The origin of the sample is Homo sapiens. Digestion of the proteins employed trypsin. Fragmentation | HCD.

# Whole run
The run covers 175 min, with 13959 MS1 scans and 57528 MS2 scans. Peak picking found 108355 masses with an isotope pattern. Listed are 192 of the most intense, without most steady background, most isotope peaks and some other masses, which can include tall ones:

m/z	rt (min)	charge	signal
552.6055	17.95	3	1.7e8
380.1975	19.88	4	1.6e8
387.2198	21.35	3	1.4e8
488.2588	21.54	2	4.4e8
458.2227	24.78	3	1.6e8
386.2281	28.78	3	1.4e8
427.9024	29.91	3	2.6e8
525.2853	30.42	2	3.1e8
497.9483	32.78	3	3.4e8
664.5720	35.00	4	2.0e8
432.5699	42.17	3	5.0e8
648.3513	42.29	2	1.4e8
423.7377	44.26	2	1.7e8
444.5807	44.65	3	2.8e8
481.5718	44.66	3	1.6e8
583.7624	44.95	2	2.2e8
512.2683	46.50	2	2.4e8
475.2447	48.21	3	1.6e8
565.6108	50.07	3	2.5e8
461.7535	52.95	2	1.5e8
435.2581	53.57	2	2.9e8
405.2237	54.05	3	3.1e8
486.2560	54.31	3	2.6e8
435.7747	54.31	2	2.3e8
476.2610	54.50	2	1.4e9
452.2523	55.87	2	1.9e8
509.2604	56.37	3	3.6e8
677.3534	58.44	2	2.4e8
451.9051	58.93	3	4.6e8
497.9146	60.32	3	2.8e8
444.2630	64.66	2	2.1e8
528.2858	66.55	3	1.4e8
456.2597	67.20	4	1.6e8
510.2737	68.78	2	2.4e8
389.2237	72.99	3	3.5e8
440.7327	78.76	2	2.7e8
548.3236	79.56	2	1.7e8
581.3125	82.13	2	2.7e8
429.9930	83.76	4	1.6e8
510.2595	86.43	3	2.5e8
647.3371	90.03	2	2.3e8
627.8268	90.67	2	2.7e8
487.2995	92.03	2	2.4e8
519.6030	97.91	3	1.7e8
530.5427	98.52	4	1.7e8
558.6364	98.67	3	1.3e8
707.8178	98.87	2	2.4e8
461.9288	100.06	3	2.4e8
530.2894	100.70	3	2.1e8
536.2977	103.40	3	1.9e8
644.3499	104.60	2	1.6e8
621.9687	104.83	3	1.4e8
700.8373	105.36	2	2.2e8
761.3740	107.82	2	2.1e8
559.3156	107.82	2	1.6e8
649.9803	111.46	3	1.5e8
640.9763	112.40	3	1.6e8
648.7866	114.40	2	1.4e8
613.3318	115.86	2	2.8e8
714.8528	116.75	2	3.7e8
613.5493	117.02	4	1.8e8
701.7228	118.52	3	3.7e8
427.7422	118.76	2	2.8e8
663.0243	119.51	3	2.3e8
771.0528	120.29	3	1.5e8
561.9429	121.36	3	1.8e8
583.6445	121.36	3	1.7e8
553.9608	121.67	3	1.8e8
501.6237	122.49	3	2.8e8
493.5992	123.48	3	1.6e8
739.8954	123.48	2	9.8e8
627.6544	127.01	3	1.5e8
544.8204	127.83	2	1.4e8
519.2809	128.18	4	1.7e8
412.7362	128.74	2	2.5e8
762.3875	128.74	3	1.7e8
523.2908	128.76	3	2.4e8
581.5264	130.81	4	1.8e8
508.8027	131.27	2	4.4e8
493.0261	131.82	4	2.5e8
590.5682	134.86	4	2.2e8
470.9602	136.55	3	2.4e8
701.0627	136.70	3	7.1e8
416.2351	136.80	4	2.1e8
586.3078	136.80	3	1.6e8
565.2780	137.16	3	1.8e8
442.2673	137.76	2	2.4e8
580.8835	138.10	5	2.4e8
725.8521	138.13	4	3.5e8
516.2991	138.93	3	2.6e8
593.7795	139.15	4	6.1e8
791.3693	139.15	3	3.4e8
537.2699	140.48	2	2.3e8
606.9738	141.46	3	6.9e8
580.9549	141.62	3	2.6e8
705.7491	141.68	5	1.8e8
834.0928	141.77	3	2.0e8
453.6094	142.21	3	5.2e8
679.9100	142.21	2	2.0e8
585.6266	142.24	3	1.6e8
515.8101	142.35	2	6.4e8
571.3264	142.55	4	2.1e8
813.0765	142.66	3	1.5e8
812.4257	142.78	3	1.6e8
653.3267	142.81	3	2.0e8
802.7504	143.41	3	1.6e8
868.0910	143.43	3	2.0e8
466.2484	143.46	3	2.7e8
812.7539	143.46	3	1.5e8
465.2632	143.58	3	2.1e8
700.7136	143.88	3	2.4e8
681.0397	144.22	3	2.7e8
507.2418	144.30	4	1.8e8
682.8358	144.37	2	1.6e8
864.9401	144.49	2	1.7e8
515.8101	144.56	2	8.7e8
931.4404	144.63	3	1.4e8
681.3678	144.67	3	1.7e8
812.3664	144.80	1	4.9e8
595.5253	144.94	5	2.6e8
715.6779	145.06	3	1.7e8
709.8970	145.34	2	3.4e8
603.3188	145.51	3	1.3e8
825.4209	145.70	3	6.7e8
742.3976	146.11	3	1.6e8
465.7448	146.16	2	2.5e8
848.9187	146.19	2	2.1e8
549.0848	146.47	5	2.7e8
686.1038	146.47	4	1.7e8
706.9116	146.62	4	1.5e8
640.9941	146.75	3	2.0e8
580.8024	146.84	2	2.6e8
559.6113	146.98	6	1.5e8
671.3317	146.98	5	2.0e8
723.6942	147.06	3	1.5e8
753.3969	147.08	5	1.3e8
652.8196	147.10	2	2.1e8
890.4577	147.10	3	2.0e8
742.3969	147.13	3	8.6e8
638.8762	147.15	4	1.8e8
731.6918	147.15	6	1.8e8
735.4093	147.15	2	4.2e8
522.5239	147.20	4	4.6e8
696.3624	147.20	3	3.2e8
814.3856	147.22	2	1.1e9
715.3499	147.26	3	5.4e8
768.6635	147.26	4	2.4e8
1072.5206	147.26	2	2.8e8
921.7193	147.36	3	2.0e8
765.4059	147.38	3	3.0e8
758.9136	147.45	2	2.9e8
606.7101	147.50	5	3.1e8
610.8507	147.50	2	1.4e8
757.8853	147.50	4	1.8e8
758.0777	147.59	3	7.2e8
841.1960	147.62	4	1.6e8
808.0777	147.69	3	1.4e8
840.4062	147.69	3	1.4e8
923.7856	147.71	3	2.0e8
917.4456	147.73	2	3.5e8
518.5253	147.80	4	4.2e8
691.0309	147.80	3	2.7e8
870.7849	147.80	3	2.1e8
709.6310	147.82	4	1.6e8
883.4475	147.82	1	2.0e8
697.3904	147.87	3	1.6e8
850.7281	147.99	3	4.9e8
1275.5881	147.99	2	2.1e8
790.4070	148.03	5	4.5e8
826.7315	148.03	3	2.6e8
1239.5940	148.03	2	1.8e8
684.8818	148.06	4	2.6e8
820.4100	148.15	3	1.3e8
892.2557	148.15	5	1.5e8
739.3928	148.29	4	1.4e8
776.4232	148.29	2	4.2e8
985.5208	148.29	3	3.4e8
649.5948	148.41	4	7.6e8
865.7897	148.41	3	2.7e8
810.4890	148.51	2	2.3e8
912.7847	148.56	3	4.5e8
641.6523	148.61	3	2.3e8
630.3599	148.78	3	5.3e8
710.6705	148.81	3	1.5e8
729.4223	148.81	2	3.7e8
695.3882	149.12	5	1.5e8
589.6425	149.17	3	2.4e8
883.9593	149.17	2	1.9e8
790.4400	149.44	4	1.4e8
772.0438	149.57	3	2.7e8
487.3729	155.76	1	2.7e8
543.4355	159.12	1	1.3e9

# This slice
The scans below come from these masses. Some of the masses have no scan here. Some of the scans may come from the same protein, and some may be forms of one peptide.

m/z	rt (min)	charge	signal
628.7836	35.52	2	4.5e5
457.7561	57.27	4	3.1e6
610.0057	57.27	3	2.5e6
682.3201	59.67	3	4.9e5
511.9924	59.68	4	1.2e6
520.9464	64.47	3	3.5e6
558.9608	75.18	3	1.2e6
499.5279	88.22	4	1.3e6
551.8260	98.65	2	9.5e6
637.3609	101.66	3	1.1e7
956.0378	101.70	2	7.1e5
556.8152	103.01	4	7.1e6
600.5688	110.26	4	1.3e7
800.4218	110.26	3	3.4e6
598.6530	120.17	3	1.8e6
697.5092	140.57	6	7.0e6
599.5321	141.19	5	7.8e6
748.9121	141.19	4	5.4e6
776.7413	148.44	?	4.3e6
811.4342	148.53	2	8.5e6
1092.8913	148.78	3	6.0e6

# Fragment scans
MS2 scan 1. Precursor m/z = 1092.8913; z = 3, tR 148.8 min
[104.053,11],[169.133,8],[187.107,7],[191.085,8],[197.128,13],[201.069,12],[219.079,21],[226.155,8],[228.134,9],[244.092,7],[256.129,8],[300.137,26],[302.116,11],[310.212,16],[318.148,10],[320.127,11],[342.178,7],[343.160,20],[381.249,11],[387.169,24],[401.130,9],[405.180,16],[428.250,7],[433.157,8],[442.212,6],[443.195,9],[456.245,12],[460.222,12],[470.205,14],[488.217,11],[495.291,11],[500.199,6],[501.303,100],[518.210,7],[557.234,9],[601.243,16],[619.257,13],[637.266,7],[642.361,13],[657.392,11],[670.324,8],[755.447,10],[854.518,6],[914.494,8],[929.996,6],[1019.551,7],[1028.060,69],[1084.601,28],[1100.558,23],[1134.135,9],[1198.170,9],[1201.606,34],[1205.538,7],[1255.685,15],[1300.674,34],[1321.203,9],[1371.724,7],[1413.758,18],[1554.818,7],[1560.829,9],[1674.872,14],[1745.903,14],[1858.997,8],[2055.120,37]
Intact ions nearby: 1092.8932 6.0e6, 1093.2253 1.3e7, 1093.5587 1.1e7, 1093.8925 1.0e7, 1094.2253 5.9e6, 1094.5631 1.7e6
Best candidate: MSVSMTMNGAVIPVLANFIVTGEEQGVPKEK
P(correct): 0.99
Competing matches: none found
Source protein: Methylmalonyl-CoA mutase, mitochondrial (MMUT, P22033)
Ions assigned:
501.303 y4
657.392 y6
914.494 y8
1100.558 y10
1201.606 y11
1300.674 y12
1413.758 y13
1560.829 y14
1674.872 y15
1745.903 y16
1858.997 y17
929.996 y17++
2055.120 y19
1028.060 y19++
1084.601 y20++
1134.135 y21++
1198.170 y23++
219.079 b2
318.148 b3
405.180 b4
637.266 b6
1019.551 y19-NH3++
201.069 b2-H2O
300.137 b3-H2O
387.169 b4-H2O
518.210 b5-H2O
619.257 b6-H2O
1205.538 b12-NH3
191.085 a2
169.133 int. PV-CO
187.107 int. SV
197.128 int. PV
226.155 int. PK
228.134 int. GAV
302.116 int. SMT-H2O
310.212 int. VIP
320.127 int. SMT
342.178 int. NGAV
381.249 int. AVIP
495.291 int. PVLAN
642.361 int. PVLANF
104.053 imm M

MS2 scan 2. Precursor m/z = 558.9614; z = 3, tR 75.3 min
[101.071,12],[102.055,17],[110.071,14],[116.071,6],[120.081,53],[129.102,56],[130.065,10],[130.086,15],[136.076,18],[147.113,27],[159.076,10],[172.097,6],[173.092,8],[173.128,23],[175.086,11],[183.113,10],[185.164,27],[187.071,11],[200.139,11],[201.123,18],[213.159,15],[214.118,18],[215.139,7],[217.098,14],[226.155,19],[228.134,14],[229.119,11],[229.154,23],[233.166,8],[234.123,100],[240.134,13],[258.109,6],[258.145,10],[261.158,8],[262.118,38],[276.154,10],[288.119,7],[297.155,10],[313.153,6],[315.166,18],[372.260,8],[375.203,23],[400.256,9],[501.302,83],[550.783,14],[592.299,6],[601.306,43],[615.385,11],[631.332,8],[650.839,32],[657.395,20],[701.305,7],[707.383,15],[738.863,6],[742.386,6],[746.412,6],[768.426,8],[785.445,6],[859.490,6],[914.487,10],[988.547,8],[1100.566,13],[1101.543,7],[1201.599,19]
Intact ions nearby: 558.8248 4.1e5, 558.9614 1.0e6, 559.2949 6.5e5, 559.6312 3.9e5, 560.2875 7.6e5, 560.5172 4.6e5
Relative to scan 1, the neutral mass is about 1601.79 Da lighter. The peaks in common include that scan's y4, y6, y8, y10 and y11.
Best candidate: NFIVTGEEQGVPKEK
P(correct): 0.99
Competing matches: none found
Source protein: Methylmalonyl-CoA mutase, mitochondrial (MMUT, P22033)
Ions assigned:
147.113 y1
276.154 y2
501.302 y4
657.395 y6
785.445 y7
914.487 y8
1100.566 y10
550.783 y10++
1201.599 y11
601.306 y11++
650.839 y12++
707.383 y13++
262.118 b2
375.203 b3
129.102 y1-H2O
130.086 y1-NH3
258.145 y2-H2O
768.426 y7-NH3
592.299 y11-H2O++
234.123 a2
159.076 int. TG
173.128 int. VT-CO
183.113 int. VT-H2O
185.164 int. IV-CO
187.071 int. GE
201.123 int. VT
213.159 int. IV
226.155 int. PK
233.166 int. FI-CO
258.109 int. EQ
261.158 int. FI
288.119 int. TGE
101.071 imm Q
102.055 imm E
120.081 imm F

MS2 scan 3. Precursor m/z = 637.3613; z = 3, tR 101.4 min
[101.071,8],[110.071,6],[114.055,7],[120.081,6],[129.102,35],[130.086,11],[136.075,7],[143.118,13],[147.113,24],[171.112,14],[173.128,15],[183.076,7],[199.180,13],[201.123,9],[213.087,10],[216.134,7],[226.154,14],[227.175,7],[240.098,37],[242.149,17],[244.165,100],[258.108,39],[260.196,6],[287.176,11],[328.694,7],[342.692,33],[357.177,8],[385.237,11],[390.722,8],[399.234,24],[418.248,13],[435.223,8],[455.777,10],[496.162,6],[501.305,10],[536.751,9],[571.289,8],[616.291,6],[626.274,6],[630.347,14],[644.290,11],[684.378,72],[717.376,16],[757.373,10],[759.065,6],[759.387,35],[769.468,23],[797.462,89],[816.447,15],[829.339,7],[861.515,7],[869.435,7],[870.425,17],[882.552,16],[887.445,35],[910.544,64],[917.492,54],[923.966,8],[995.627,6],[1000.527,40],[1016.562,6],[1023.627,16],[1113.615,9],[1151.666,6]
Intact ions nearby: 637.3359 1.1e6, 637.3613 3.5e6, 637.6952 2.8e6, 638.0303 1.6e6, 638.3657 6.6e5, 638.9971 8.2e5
Best candidate: IARNTQIIIQEESGIPK
P(correct): 0.99
Competing matches: none found
Source protein: Methylmalonyl-CoA mutase, mitochondrial (MMUT, P22033)
Ions assigned:
147.113 y1
244.165 y2
501.305 y5
630.347 y6
759.387 y7
887.445 y8
1000.527 y9
1113.615 y10
684.378 b6
342.692 b6++
797.462 b7
399.234 b7++
910.544 b8
455.777 b8++
1023.627 b9
129.102 y1-H2O
130.086 y1-NH3
226.154 y2-H2O
242.149 y5-H2O++
869.435 y8-H2O
870.425 y8-NH3
435.223 y8-H2O++
390.722 b7-NH3++
769.468 a7
882.552 a8
143.118 int. GI-CO
171.112 int. GI
199.180 int. II-CO
227.175 int. II
240.098 int. QE-H2O
258.108 int. QE
101.071 imm Q

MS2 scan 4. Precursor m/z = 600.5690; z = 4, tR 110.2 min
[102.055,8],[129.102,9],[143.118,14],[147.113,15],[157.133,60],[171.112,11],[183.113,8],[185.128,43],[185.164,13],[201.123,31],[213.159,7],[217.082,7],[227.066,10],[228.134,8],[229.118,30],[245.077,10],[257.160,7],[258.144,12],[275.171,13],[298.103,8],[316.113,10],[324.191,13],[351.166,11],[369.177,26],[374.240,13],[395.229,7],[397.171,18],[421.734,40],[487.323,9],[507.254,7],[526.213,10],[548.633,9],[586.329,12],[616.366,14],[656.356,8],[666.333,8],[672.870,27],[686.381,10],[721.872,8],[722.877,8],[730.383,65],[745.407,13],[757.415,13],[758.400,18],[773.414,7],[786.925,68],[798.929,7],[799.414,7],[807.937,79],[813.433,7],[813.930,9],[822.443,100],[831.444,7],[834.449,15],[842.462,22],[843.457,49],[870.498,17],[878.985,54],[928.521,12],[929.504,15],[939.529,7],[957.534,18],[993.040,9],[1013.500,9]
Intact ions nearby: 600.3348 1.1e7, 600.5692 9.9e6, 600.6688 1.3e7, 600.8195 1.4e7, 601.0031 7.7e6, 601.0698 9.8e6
Best candidate: EDAVEVLAIDNTSVRNRQIEK
P(correct): 0.99
Competing matches: none found
Source protein: Methylmalonyl-CoA mutase, mitochondrial (MMUT, P22033)
Ions assigned:
147.113 y1
672.870 y11++
730.383 y12++
786.925 y13++
822.443 y14++
548.633 y14+++
878.985 y15++
586.329 y15+++
928.521 y16++
993.040 y17++
757.415 y20+++
245.077 b2
316.113 b3
129.102 y1-H2O
258.144 y2-H2O
721.872 y12-NH3++
813.433 y14-H2O++
813.930 y14-NH3++
227.066 b2-H2O
298.103 b3-H2O
397.171 b4-H2O
526.213 b5-H2O
102.055 a1
217.082 a2
143.118 int. AV-CO
157.133 int. LA-CO
171.112 int. AV
185.128 int. LA
185.164 int. VL-CO
201.123 int. VE-CO
213.159 int. VL
229.118 int. VE

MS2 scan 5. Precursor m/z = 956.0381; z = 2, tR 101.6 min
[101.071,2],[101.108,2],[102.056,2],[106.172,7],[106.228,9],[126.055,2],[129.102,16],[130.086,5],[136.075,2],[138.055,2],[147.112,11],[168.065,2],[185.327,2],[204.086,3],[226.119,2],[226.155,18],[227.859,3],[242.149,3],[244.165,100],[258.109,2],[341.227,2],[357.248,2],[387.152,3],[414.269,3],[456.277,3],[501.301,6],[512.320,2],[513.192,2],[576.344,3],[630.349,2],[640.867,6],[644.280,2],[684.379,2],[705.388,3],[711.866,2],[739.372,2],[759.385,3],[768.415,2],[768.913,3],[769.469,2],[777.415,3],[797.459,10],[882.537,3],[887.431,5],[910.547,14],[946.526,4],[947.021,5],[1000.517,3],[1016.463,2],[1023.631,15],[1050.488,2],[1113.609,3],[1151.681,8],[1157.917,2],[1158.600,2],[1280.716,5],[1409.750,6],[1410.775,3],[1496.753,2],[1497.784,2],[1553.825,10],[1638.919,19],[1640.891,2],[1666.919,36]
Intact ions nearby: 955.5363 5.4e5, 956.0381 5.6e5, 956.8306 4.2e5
Best candidate: IARNTQIIIQEESGIPK as its M+1 isotope
P(correct): 0.99
Competing matches: none found
Source protein: Methylmalonyl-CoA mutase, mitochondrial (MMUT, P22033)
Ions assigned:
147.112 y1
244.165 y2
357.248 y3
414.269 y4
501.301 y5
630.349 y6
759.385 y7
887.431 y8
1000.517 y9
1113.609 y10
341.227 b3
684.379 b6
797.459 b7
910.547 b8
1023.631 b9
512.320 b9++
1151.681 b10
576.344 b10++
1280.716 b11
640.867 b11++
1409.750 b12
705.388 b12++
1553.825 b14
777.415 b14++
1666.919 b15
129.102 y1-H2O
130.086 y1-NH3
226.155 y2-H2O
768.415 b14-H2O++
768.913 b14-NH3++
769.469 a7
1638.919 a15
946.526 p-H2O++
947.021 p-NH3++
242.149 int. QI
258.109 int. QE
387.152 int. QEE
456.277 int. TQII
101.071 imm Q
101.108 imm K
102.056 imm E

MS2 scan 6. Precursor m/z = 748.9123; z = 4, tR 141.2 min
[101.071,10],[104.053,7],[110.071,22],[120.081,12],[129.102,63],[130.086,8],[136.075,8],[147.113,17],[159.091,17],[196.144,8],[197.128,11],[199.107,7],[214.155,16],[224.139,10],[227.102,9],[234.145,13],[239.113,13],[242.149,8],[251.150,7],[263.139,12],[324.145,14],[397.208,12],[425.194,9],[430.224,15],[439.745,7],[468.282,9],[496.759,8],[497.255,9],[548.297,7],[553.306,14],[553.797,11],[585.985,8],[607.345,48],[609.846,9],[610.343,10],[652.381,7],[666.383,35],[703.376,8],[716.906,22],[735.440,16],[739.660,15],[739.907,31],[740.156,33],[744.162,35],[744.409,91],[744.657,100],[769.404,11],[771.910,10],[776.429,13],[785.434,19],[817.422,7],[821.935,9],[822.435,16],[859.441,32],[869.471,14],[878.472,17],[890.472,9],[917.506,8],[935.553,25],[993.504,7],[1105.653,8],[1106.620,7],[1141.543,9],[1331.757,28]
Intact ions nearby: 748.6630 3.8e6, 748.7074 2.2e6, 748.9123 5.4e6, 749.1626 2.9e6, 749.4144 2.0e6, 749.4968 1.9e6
Best candidate: QLKGKNPEDLIWHTPEGISIKPLYSK as its M+1 isotope
P(correct): 0.90
Competing matches: none found
Source protein: Methylmalonyl-CoA mutase, mitochondrial (MMUT, P22033)
Ions assigned:
147.113 y1
234.145 y2
397.208 y3
199.107 y3++
607.345 y5
735.440 y6
935.553 y8
468.282 y8++
1105.653 y10
1331.757 y12
666.383 y12++
716.906 y13++
785.434 y14++
878.472 y15++
585.985 y15+++
917.506 y24+++
242.149 b2
129.102 y1-H2O
130.086 y1-NH3
776.429 y14-H2O++
869.471 y15-H2O++
224.139 b2-H2O
652.381 b6-NH3
993.504 b9-NH3
496.759 b9-H2O++
497.255 b9-NH3++
553.306 b10-H2O++
553.797 b10-NH3++
609.846 b11-H2O++
610.343 b11-NH3++
703.376 b12-NH3++
771.910 b13-NH3++
821.935 b14-H2O++
822.435 b14-NH3++
101.071 a1
214.155 a2
744.162 p-H2O++++
744.409 p-NH3++++
227.102 int. PE
239.113 int. HT
324.145 int. WH
425.194 int. WHT
110.071 imm H
136.075 imm Y
159.091 imm W
744.657 p-NH3++++ isotope

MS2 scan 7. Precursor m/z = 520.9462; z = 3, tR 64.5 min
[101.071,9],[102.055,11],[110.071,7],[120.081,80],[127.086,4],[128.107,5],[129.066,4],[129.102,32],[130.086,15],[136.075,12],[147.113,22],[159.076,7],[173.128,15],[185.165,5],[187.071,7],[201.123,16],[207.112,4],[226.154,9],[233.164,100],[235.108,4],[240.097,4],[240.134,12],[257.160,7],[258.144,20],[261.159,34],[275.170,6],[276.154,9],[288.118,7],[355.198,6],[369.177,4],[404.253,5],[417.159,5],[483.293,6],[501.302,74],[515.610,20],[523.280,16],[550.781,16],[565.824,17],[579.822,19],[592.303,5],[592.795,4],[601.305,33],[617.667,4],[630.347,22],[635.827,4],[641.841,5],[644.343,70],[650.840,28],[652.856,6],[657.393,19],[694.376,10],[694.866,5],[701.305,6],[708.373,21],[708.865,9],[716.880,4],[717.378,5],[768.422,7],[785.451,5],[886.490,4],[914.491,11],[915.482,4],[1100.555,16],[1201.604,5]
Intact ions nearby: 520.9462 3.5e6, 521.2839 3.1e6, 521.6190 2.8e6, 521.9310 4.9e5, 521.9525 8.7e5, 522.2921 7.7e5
Relative to scan 2, the neutral mass is about 114.05 Da lighter. The peaks in common include scan 2's y6, y7, y8, y10, y10++, y11, y11++ and y12++. Shifted by that mass: scan 2's b3 to 261.159 (b2 here).
Best candidate: FIVTGEEQGVPKEK
P(correct): 0.99
Competing matches: none found
Source protein: Methylmalonyl-CoA mutase, mitochondrial (MMUT, P22033)
Ions assigned:
147.113 y1
276.154 y2
404.253 y3
501.302 y4
657.393 y6
785.451 y7
914.491 y8
1100.555 y10
550.781 y10++
1201.604 y11
601.305 y11++
650.840 y12++
261.159 b2
129.102 y1-H2O
130.086 y1-NH3
258.144 y2-H2O
483.293 y4-H2O
768.422 y7-NH3
592.303 y11-H2O++
592.795 y11-NH3++
641.841 y12-H2O++
233.164 a2
159.076 int. TG
173.128 int. VT-CO
187.071 int. GE
201.123 int. VT
226.154 int. PK
288.118 int. TGE
355.198 int. PKE
417.159 int. TGEE
101.071 imm Q
102.055 imm E
120.081 imm F

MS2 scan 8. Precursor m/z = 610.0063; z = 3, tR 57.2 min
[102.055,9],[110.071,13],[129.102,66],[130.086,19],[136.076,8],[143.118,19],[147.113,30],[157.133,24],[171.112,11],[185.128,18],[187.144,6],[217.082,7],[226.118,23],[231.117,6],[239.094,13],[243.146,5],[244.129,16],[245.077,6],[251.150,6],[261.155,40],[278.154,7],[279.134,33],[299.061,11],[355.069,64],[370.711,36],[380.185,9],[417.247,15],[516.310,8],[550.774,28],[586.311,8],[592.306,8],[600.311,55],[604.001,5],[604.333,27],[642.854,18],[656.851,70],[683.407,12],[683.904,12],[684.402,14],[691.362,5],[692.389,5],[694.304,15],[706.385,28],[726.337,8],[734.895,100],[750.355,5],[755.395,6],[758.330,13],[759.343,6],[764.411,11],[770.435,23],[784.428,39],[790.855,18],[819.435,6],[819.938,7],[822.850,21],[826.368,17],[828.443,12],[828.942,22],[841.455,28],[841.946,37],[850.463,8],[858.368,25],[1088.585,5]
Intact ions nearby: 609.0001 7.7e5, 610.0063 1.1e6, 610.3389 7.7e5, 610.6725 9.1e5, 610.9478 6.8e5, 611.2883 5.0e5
Best candidate: RQARIDSGSEVIVGVNK
P(correct): 0.99
Competing matches: none found
Source protein: Methylmalonyl-CoA mutase, mitochondrial (MMUT, P22033)
Ions assigned:
147.113 y1
261.155 y2
417.247 y4
516.310 y5
1088.585 y11
370.711 b6++
550.774 b10++
600.311 b11++
656.851 b12++
706.385 b13++
734.895 b14++
784.428 b15++
841.455 b16++
129.102 y1-H2O
130.086 y1-NH3
243.146 y2-H2O
244.129 y2-NH3
604.001 p-H2O+++
604.333 p-NH3+++
217.082 int. SE
102.055 imm E

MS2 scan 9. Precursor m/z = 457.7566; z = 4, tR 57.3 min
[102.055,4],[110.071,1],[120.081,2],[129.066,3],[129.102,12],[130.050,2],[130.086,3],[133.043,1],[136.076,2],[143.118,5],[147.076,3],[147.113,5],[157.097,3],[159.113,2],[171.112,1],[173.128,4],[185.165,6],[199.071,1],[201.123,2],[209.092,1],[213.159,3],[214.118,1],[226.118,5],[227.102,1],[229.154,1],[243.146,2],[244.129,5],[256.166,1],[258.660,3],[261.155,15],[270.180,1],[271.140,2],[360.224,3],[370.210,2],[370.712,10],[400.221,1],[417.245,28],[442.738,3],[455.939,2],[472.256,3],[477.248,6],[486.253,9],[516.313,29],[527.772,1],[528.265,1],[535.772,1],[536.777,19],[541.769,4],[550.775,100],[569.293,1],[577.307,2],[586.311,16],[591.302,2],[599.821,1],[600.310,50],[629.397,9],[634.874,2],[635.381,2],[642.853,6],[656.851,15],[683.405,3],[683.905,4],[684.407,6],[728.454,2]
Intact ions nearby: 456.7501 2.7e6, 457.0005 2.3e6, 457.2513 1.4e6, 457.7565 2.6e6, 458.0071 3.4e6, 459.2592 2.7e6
Same neutral mass as scan 8, at another charge and at about the same time. The peaks in common include scan 8's b6++, b10++, b11++, b12++, y1, y2, y4 and y5.
Best candidate: RQARIDSGSEVIVGVNK
P(correct): 0.99
Competing matches: none found
Source protein: Methylmalonyl-CoA mutase, mitochondrial (MMUT, P22033)
Ions assigned:
147.113 y1
261.155 y2
360.224 y3
417.245 y4
516.313 y5
258.660 y5++
629.397 y6
370.712 b6++
442.738 b8++
486.253 b9++
550.775 b10++
600.310 b11++
656.851 b12++
129.102 y1-H2O
130.086 y1-NH3
243.146 y2-H2O
244.129 y2-NH3
400.221 y4-NH3
477.248 b9-H2O++
541.769 b10-H2O++
591.302 b11-H2O++
157.097 int. VG
185.165 int. VI-CO
213.159 int. VI
214.118 int. VN
256.166 int. VGV
270.180 int. IVG
271.140 int. GVN
370.210 int. VGVN
102.055 imm E

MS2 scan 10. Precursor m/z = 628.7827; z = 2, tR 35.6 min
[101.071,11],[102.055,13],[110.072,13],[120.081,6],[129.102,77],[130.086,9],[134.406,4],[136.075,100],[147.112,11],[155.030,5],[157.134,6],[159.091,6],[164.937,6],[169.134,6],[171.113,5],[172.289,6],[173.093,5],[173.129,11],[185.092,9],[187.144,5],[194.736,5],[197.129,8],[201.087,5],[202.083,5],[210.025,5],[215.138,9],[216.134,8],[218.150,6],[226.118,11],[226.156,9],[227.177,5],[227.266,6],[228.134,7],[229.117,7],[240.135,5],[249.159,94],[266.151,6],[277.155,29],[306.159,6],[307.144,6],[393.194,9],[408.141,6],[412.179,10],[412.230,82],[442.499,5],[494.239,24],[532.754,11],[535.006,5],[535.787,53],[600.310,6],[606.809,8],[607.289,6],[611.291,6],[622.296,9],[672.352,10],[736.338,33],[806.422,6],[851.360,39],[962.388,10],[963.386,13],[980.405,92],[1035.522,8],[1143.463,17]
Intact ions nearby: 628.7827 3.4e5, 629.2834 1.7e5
Best candidate: LYEDNQTSRM
P(correct): 0.99
Competing matches: none found
Source protein: Guanine nucleotide-binding protein G(z) subunit alpha (GNAZ, P19086)
Ions assigned:
306.159 y2
393.194 y3
494.239 y4
622.296 y5
736.338 y6
851.360 y7
980.405 y8
1143.463 y9
277.155 b2
962.388 y8-H2O
963.386 y8-NH3
249.159 a2
408.141 int. YED
101.071 imm Q
102.055 imm E
136.075 imm Y

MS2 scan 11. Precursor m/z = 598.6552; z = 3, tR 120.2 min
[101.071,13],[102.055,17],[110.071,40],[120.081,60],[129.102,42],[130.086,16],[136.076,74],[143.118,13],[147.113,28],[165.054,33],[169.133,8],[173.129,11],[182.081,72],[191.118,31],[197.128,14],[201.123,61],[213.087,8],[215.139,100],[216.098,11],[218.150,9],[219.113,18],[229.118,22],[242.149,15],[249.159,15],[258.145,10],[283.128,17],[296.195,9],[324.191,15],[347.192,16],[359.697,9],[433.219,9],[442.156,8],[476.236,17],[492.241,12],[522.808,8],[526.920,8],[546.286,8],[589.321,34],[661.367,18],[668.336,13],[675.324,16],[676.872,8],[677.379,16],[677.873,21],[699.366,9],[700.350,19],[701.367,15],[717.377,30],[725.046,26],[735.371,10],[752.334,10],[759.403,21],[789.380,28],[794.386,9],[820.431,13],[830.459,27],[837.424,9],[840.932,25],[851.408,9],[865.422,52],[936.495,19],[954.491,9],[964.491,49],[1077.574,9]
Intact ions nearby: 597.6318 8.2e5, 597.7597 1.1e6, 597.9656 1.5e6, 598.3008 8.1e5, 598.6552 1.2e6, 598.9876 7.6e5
Best candidate: IYERTMAVLQIEAEK
P(correct): 0.99
Competing matches: none found
Source protein: NADH dehydrogenase [ubiquinone] 1 beta subcomplex subunit 5, mitochondrial (NDUFB5, O43674)
Ions assigned:
147.113 y1
347.192 y3
476.236 y4
589.321 y5
717.377 y6
830.459 y7
759.403 y13++
840.932 y14++
794.386 b6
865.422 b7
433.219 b7++
964.491 b8
1077.574 b9
129.102 y1-H2O
130.086 y1-NH3
258.145 y2-H2O
699.366 y6-H2O
700.350 y6-NH3
249.159 a2
837.424 a7
936.495 a8
101.071 imm Q
102.055 imm E
136.076 imm Y

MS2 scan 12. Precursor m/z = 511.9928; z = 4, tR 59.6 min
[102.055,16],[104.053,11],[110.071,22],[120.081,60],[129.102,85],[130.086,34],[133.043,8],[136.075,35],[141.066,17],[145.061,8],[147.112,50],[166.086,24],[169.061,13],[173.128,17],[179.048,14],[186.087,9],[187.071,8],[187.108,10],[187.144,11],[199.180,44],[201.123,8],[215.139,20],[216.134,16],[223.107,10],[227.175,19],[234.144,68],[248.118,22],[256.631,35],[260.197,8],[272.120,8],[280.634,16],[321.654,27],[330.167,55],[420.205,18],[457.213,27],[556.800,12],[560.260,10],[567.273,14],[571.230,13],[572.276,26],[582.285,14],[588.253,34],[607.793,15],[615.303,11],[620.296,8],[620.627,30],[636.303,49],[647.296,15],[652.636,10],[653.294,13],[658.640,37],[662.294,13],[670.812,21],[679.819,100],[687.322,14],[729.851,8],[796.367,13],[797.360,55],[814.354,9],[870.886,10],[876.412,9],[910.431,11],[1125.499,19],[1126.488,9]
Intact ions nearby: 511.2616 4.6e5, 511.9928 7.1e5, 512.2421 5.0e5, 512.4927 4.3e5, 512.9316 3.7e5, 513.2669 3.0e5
Best candidate: ANDRMVSGAYRQEFGESK
P(correct): 0.99
Competing matches: none found
Source protein: Methylmalonyl-CoA mutase, mitochondrial (MMUT, P22033)
Ions assigned:
147.112 y1
234.144 y2
420.205 y4
567.273 y5
572.276 y9++
607.793 y10++
636.303 y11++
679.819 y12++
582.285 y15+++
620.627 y16+++
658.640 y17+++
186.087 b2
457.213 b4
588.253 b5
687.322 b6
129.102 y1-H2O
130.086 y1-NH3
216.134 y2-H2O
670.812 y12-H2O++
169.061 b2-NH3
571.230 b5-NH3
814.354 b8-NH3
560.260 a5
145.061 int. SG
187.071 int. GE
187.108 int. VS
102.055 imm E
104.053 imm M
120.081 imm F
136.075 imm Y

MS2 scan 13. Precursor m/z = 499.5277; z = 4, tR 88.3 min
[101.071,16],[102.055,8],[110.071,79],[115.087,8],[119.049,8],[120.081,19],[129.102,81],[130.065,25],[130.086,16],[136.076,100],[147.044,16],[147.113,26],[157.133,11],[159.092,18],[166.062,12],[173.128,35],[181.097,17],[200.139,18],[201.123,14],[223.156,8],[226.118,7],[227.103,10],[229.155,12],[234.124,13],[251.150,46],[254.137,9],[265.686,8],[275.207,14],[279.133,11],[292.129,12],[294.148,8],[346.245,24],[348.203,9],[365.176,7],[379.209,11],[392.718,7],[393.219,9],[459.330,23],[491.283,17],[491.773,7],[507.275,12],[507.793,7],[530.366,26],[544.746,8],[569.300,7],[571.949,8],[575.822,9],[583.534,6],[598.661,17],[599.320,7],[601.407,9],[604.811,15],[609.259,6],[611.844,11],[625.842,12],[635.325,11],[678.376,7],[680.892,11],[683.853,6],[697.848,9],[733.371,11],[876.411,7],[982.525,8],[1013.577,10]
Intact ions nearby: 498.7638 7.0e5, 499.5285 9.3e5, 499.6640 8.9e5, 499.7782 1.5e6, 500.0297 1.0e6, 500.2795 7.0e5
Best candidate: LHQQQPLHPEWAALAKK
P(correct): 0.99
Competing matches: none found
Source protein: Methylmalonyl-CoA mutase, mitochondrial (MMUT, P22033)
Ions assigned:
147.113 y1
275.207 y2
346.245 y3
459.330 y4
530.366 y5
265.686 y5++
601.407 y6
1013.577 y9
575.822 y10++
680.892 y12++
251.150 b2
379.209 b3
254.137 b4++
635.325 b5
982.525 b8
604.811 b10++
697.848 b11++
733.371 b12++
129.102 y1-H2O
130.086 y1-NH3
223.156 a2
200.139 int. AK
226.118 int. QP
227.103 int. PE
348.203 int. PLH
101.071 imm Q
102.055 imm E
110.071 imm H
159.092 imm W

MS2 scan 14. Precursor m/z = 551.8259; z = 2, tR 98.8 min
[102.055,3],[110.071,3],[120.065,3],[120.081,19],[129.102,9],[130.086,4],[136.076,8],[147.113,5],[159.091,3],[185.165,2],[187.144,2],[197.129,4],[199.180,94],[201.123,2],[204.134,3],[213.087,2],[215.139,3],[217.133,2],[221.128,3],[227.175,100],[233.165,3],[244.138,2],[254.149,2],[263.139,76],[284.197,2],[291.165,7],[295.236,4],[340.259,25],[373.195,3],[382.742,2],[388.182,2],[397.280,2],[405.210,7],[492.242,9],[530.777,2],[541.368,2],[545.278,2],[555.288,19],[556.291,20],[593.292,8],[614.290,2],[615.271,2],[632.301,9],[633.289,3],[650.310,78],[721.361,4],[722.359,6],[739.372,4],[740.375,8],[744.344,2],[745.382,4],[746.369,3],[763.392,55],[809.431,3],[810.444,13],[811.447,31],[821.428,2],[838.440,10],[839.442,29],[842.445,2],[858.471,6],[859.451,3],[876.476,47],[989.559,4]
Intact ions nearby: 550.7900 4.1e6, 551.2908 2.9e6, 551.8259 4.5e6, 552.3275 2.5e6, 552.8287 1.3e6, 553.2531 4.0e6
Best candidate: LLLLGTSNSGK
P(correct): 0.99
Competing matches: none found
Source protein: Guanine nucleotide-binding protein G(z) subunit alpha (GNAZ, P19086)
Ions assigned:
147.113 y1
204.134 y2
291.165 y3
405.210 y4
492.242 y5
593.292 y6
650.310 y7
763.392 y8
876.476 y9
989.559 y10
227.175 b2
340.259 b3
129.102 y1-H2O
130.086 y1-NH3
388.182 y4-NH3
632.301 y7-H2O
633.289 y7-NH3
745.382 y8-H2O
746.369 y8-NH3
373.195 y8-H2O++
858.471 y9-H2O
859.451 y9-NH3
199.180 a2
284.197 int. LLG
397.280 int. LLLG

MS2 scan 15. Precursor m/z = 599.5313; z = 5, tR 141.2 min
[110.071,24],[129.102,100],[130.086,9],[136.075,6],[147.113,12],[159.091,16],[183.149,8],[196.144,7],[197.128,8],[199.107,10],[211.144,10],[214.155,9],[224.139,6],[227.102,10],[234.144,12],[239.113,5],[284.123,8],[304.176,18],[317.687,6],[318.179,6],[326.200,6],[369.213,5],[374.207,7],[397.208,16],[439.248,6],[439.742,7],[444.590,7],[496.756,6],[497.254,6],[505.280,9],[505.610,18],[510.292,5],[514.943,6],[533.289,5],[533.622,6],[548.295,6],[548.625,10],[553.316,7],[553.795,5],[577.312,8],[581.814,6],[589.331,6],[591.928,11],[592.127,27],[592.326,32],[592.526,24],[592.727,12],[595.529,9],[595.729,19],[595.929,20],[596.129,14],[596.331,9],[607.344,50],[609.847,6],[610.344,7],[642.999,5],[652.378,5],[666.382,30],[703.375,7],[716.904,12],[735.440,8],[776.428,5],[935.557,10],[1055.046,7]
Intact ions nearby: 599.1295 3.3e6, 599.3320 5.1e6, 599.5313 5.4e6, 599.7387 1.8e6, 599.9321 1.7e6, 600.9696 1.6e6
Best candidate: QLKGKNPEDLIWHTPEGISIKPLYSK as its M+2 isotope
P(correct): 0.85
Competing matches: none found
Source protein: Methylmalonyl-CoA mutase, mitochondrial (MMUT, P22033)
Ions assigned:
147.113 y1
234.144 y2
397.208 y3
199.107 y3++
510.292 y4
607.344 y5
304.176 y5++
735.440 y6
935.557 y8
666.382 y12++
444.590 y12+++
716.904 y13++
129.102 y1-H2O
130.086 y1-NH3
589.331 y5-H2O
776.428 y14-H2O++
224.139 b2-H2O
652.378 b6-NH3
326.200 b6-H2O++
439.248 b8-H2O++
439.742 b8-NH3++
496.756 b9-H2O++
497.254 b9-NH3++
553.795 b10-NH3++
609.847 b11-H2O++
703.375 b12-NH3++
214.155 a2
595.529 p-H2O^5
595.729 p-NH3^5
183.149 int. PL-CO
211.144 int. PL
227.102 int. PE
239.113 int. HT
284.123 int. PEG
374.207 int. PLY
110.071 imm H
136.075 imm Y
159.091 imm W
595.929 p-NH3^5 isotope
596.129 p-NH3^5 2nd isotope
596.331 p-NH3^5 3rd isotope
610.344 b11-H2O++ isotope

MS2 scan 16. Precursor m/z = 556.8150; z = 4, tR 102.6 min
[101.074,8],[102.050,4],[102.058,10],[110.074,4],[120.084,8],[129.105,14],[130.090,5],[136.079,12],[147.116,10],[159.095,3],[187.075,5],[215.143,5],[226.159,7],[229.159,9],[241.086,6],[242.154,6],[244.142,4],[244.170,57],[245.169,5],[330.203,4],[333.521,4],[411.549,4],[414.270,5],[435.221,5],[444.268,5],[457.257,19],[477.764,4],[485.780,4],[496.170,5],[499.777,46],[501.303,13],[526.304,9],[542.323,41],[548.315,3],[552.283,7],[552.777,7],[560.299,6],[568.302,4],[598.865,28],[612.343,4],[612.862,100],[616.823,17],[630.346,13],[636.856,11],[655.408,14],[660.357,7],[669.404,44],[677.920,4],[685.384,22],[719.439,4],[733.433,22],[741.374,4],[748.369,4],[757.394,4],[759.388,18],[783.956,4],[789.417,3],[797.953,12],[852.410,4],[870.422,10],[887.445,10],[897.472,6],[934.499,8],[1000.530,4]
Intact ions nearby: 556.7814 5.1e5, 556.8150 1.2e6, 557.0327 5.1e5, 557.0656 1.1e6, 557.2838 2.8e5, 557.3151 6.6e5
Compared with scan 3, the neutral mass is about 314.17 Da heavier. Shared peaks include scan 3's y5, y6, y7, y8 and y9. Shifted by that mass, divided by the ion's charge: scan 3's b6++ to 499.777 (b9++ here), b8++ to 612.862 (b11++ here).
Best candidate: SARIARNTQIIIQEESGIPK
P(correct): 0.99
Competing matches: none found
Source protein: Methylmalonyl-CoA mutase, mitochondrial (MMUT, P22033)
Ions assigned:
414.270 y4
501.303 y5
630.346 y6
759.388 y7
887.445 y8
1000.530 y9
499.777 b9++
333.521 b9+++
612.862 b11++
669.404 b12++
733.433 b13++
797.953 b14++
934.499 b17++
741.374 y7-H2O
870.422 y8-NH3
435.221 y8-H2O++
897.472 b16-NH3++

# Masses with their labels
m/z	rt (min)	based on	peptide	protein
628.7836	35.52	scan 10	LYEDNQTSRM	GNAZ
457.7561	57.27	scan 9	RQARIDSGSEVIVGVNK	MMUT
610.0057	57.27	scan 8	RQARIDSGSEVIVGVNK	MMUT
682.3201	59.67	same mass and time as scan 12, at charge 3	ANDRMVSGAYRQEFGESK	MMUT
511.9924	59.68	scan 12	ANDRMVSGAYRQEFGESK	MMUT
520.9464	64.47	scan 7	FIVTGEEQGVPKEK	MMUT
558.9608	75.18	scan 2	NFIVTGEEQGVPKEK	MMUT
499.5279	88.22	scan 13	LHQQQPLHPEWAALAKK	MMUT
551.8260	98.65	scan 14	LLLLGTSNSGK	GNAZ
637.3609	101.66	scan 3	IARNTQIIIQEESGIPK	MMUT
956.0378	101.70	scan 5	IARNTQIIIQEESGIPK as its M+1 isotope	MMUT
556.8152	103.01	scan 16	SARIARNTQIIIQEESGIPK	MMUT
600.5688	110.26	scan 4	EDAVEVLAIDNTSVRNRQIEK	MMUT
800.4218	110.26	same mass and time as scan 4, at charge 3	EDAVEVLAIDNTSVRNRQIEK	MMUT
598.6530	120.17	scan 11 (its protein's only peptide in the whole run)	IYERTMAVLQIEAEK	NDUFB5 (rests on one peptide)
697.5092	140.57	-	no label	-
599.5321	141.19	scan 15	QLKGKNPEDLIWHTPEGISIKPLYSK as its M+2 isotope	MMUT
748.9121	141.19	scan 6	QLKGKNPEDLIWHTPEGISIKPLYSK as its M+1 isotope	MMUT
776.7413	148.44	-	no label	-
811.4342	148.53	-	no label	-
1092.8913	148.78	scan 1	MSVSMTMNGAVIPVLANFIVTGEEQGVPKEK	MMUT

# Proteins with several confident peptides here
- Scans 1, 2, 3, 4, 5, 6, 7, 8, 9, 12, 13, 15 and 16: 10 peptides of Methylmalonyl-CoA mutase, mitochondrial (MMUT, P22033). These scans cover residues 33-75, 182-212, 401-420, 475-491, 497-517 and 578-595 of its 750 residues.
- Scans 10 and 14: 2 peptides of Guanine nucleotide-binding protein G(z) subunit alpha (GNAZ, P19086). These scans cover residues 36-46 and 235-244 of its 355 residues.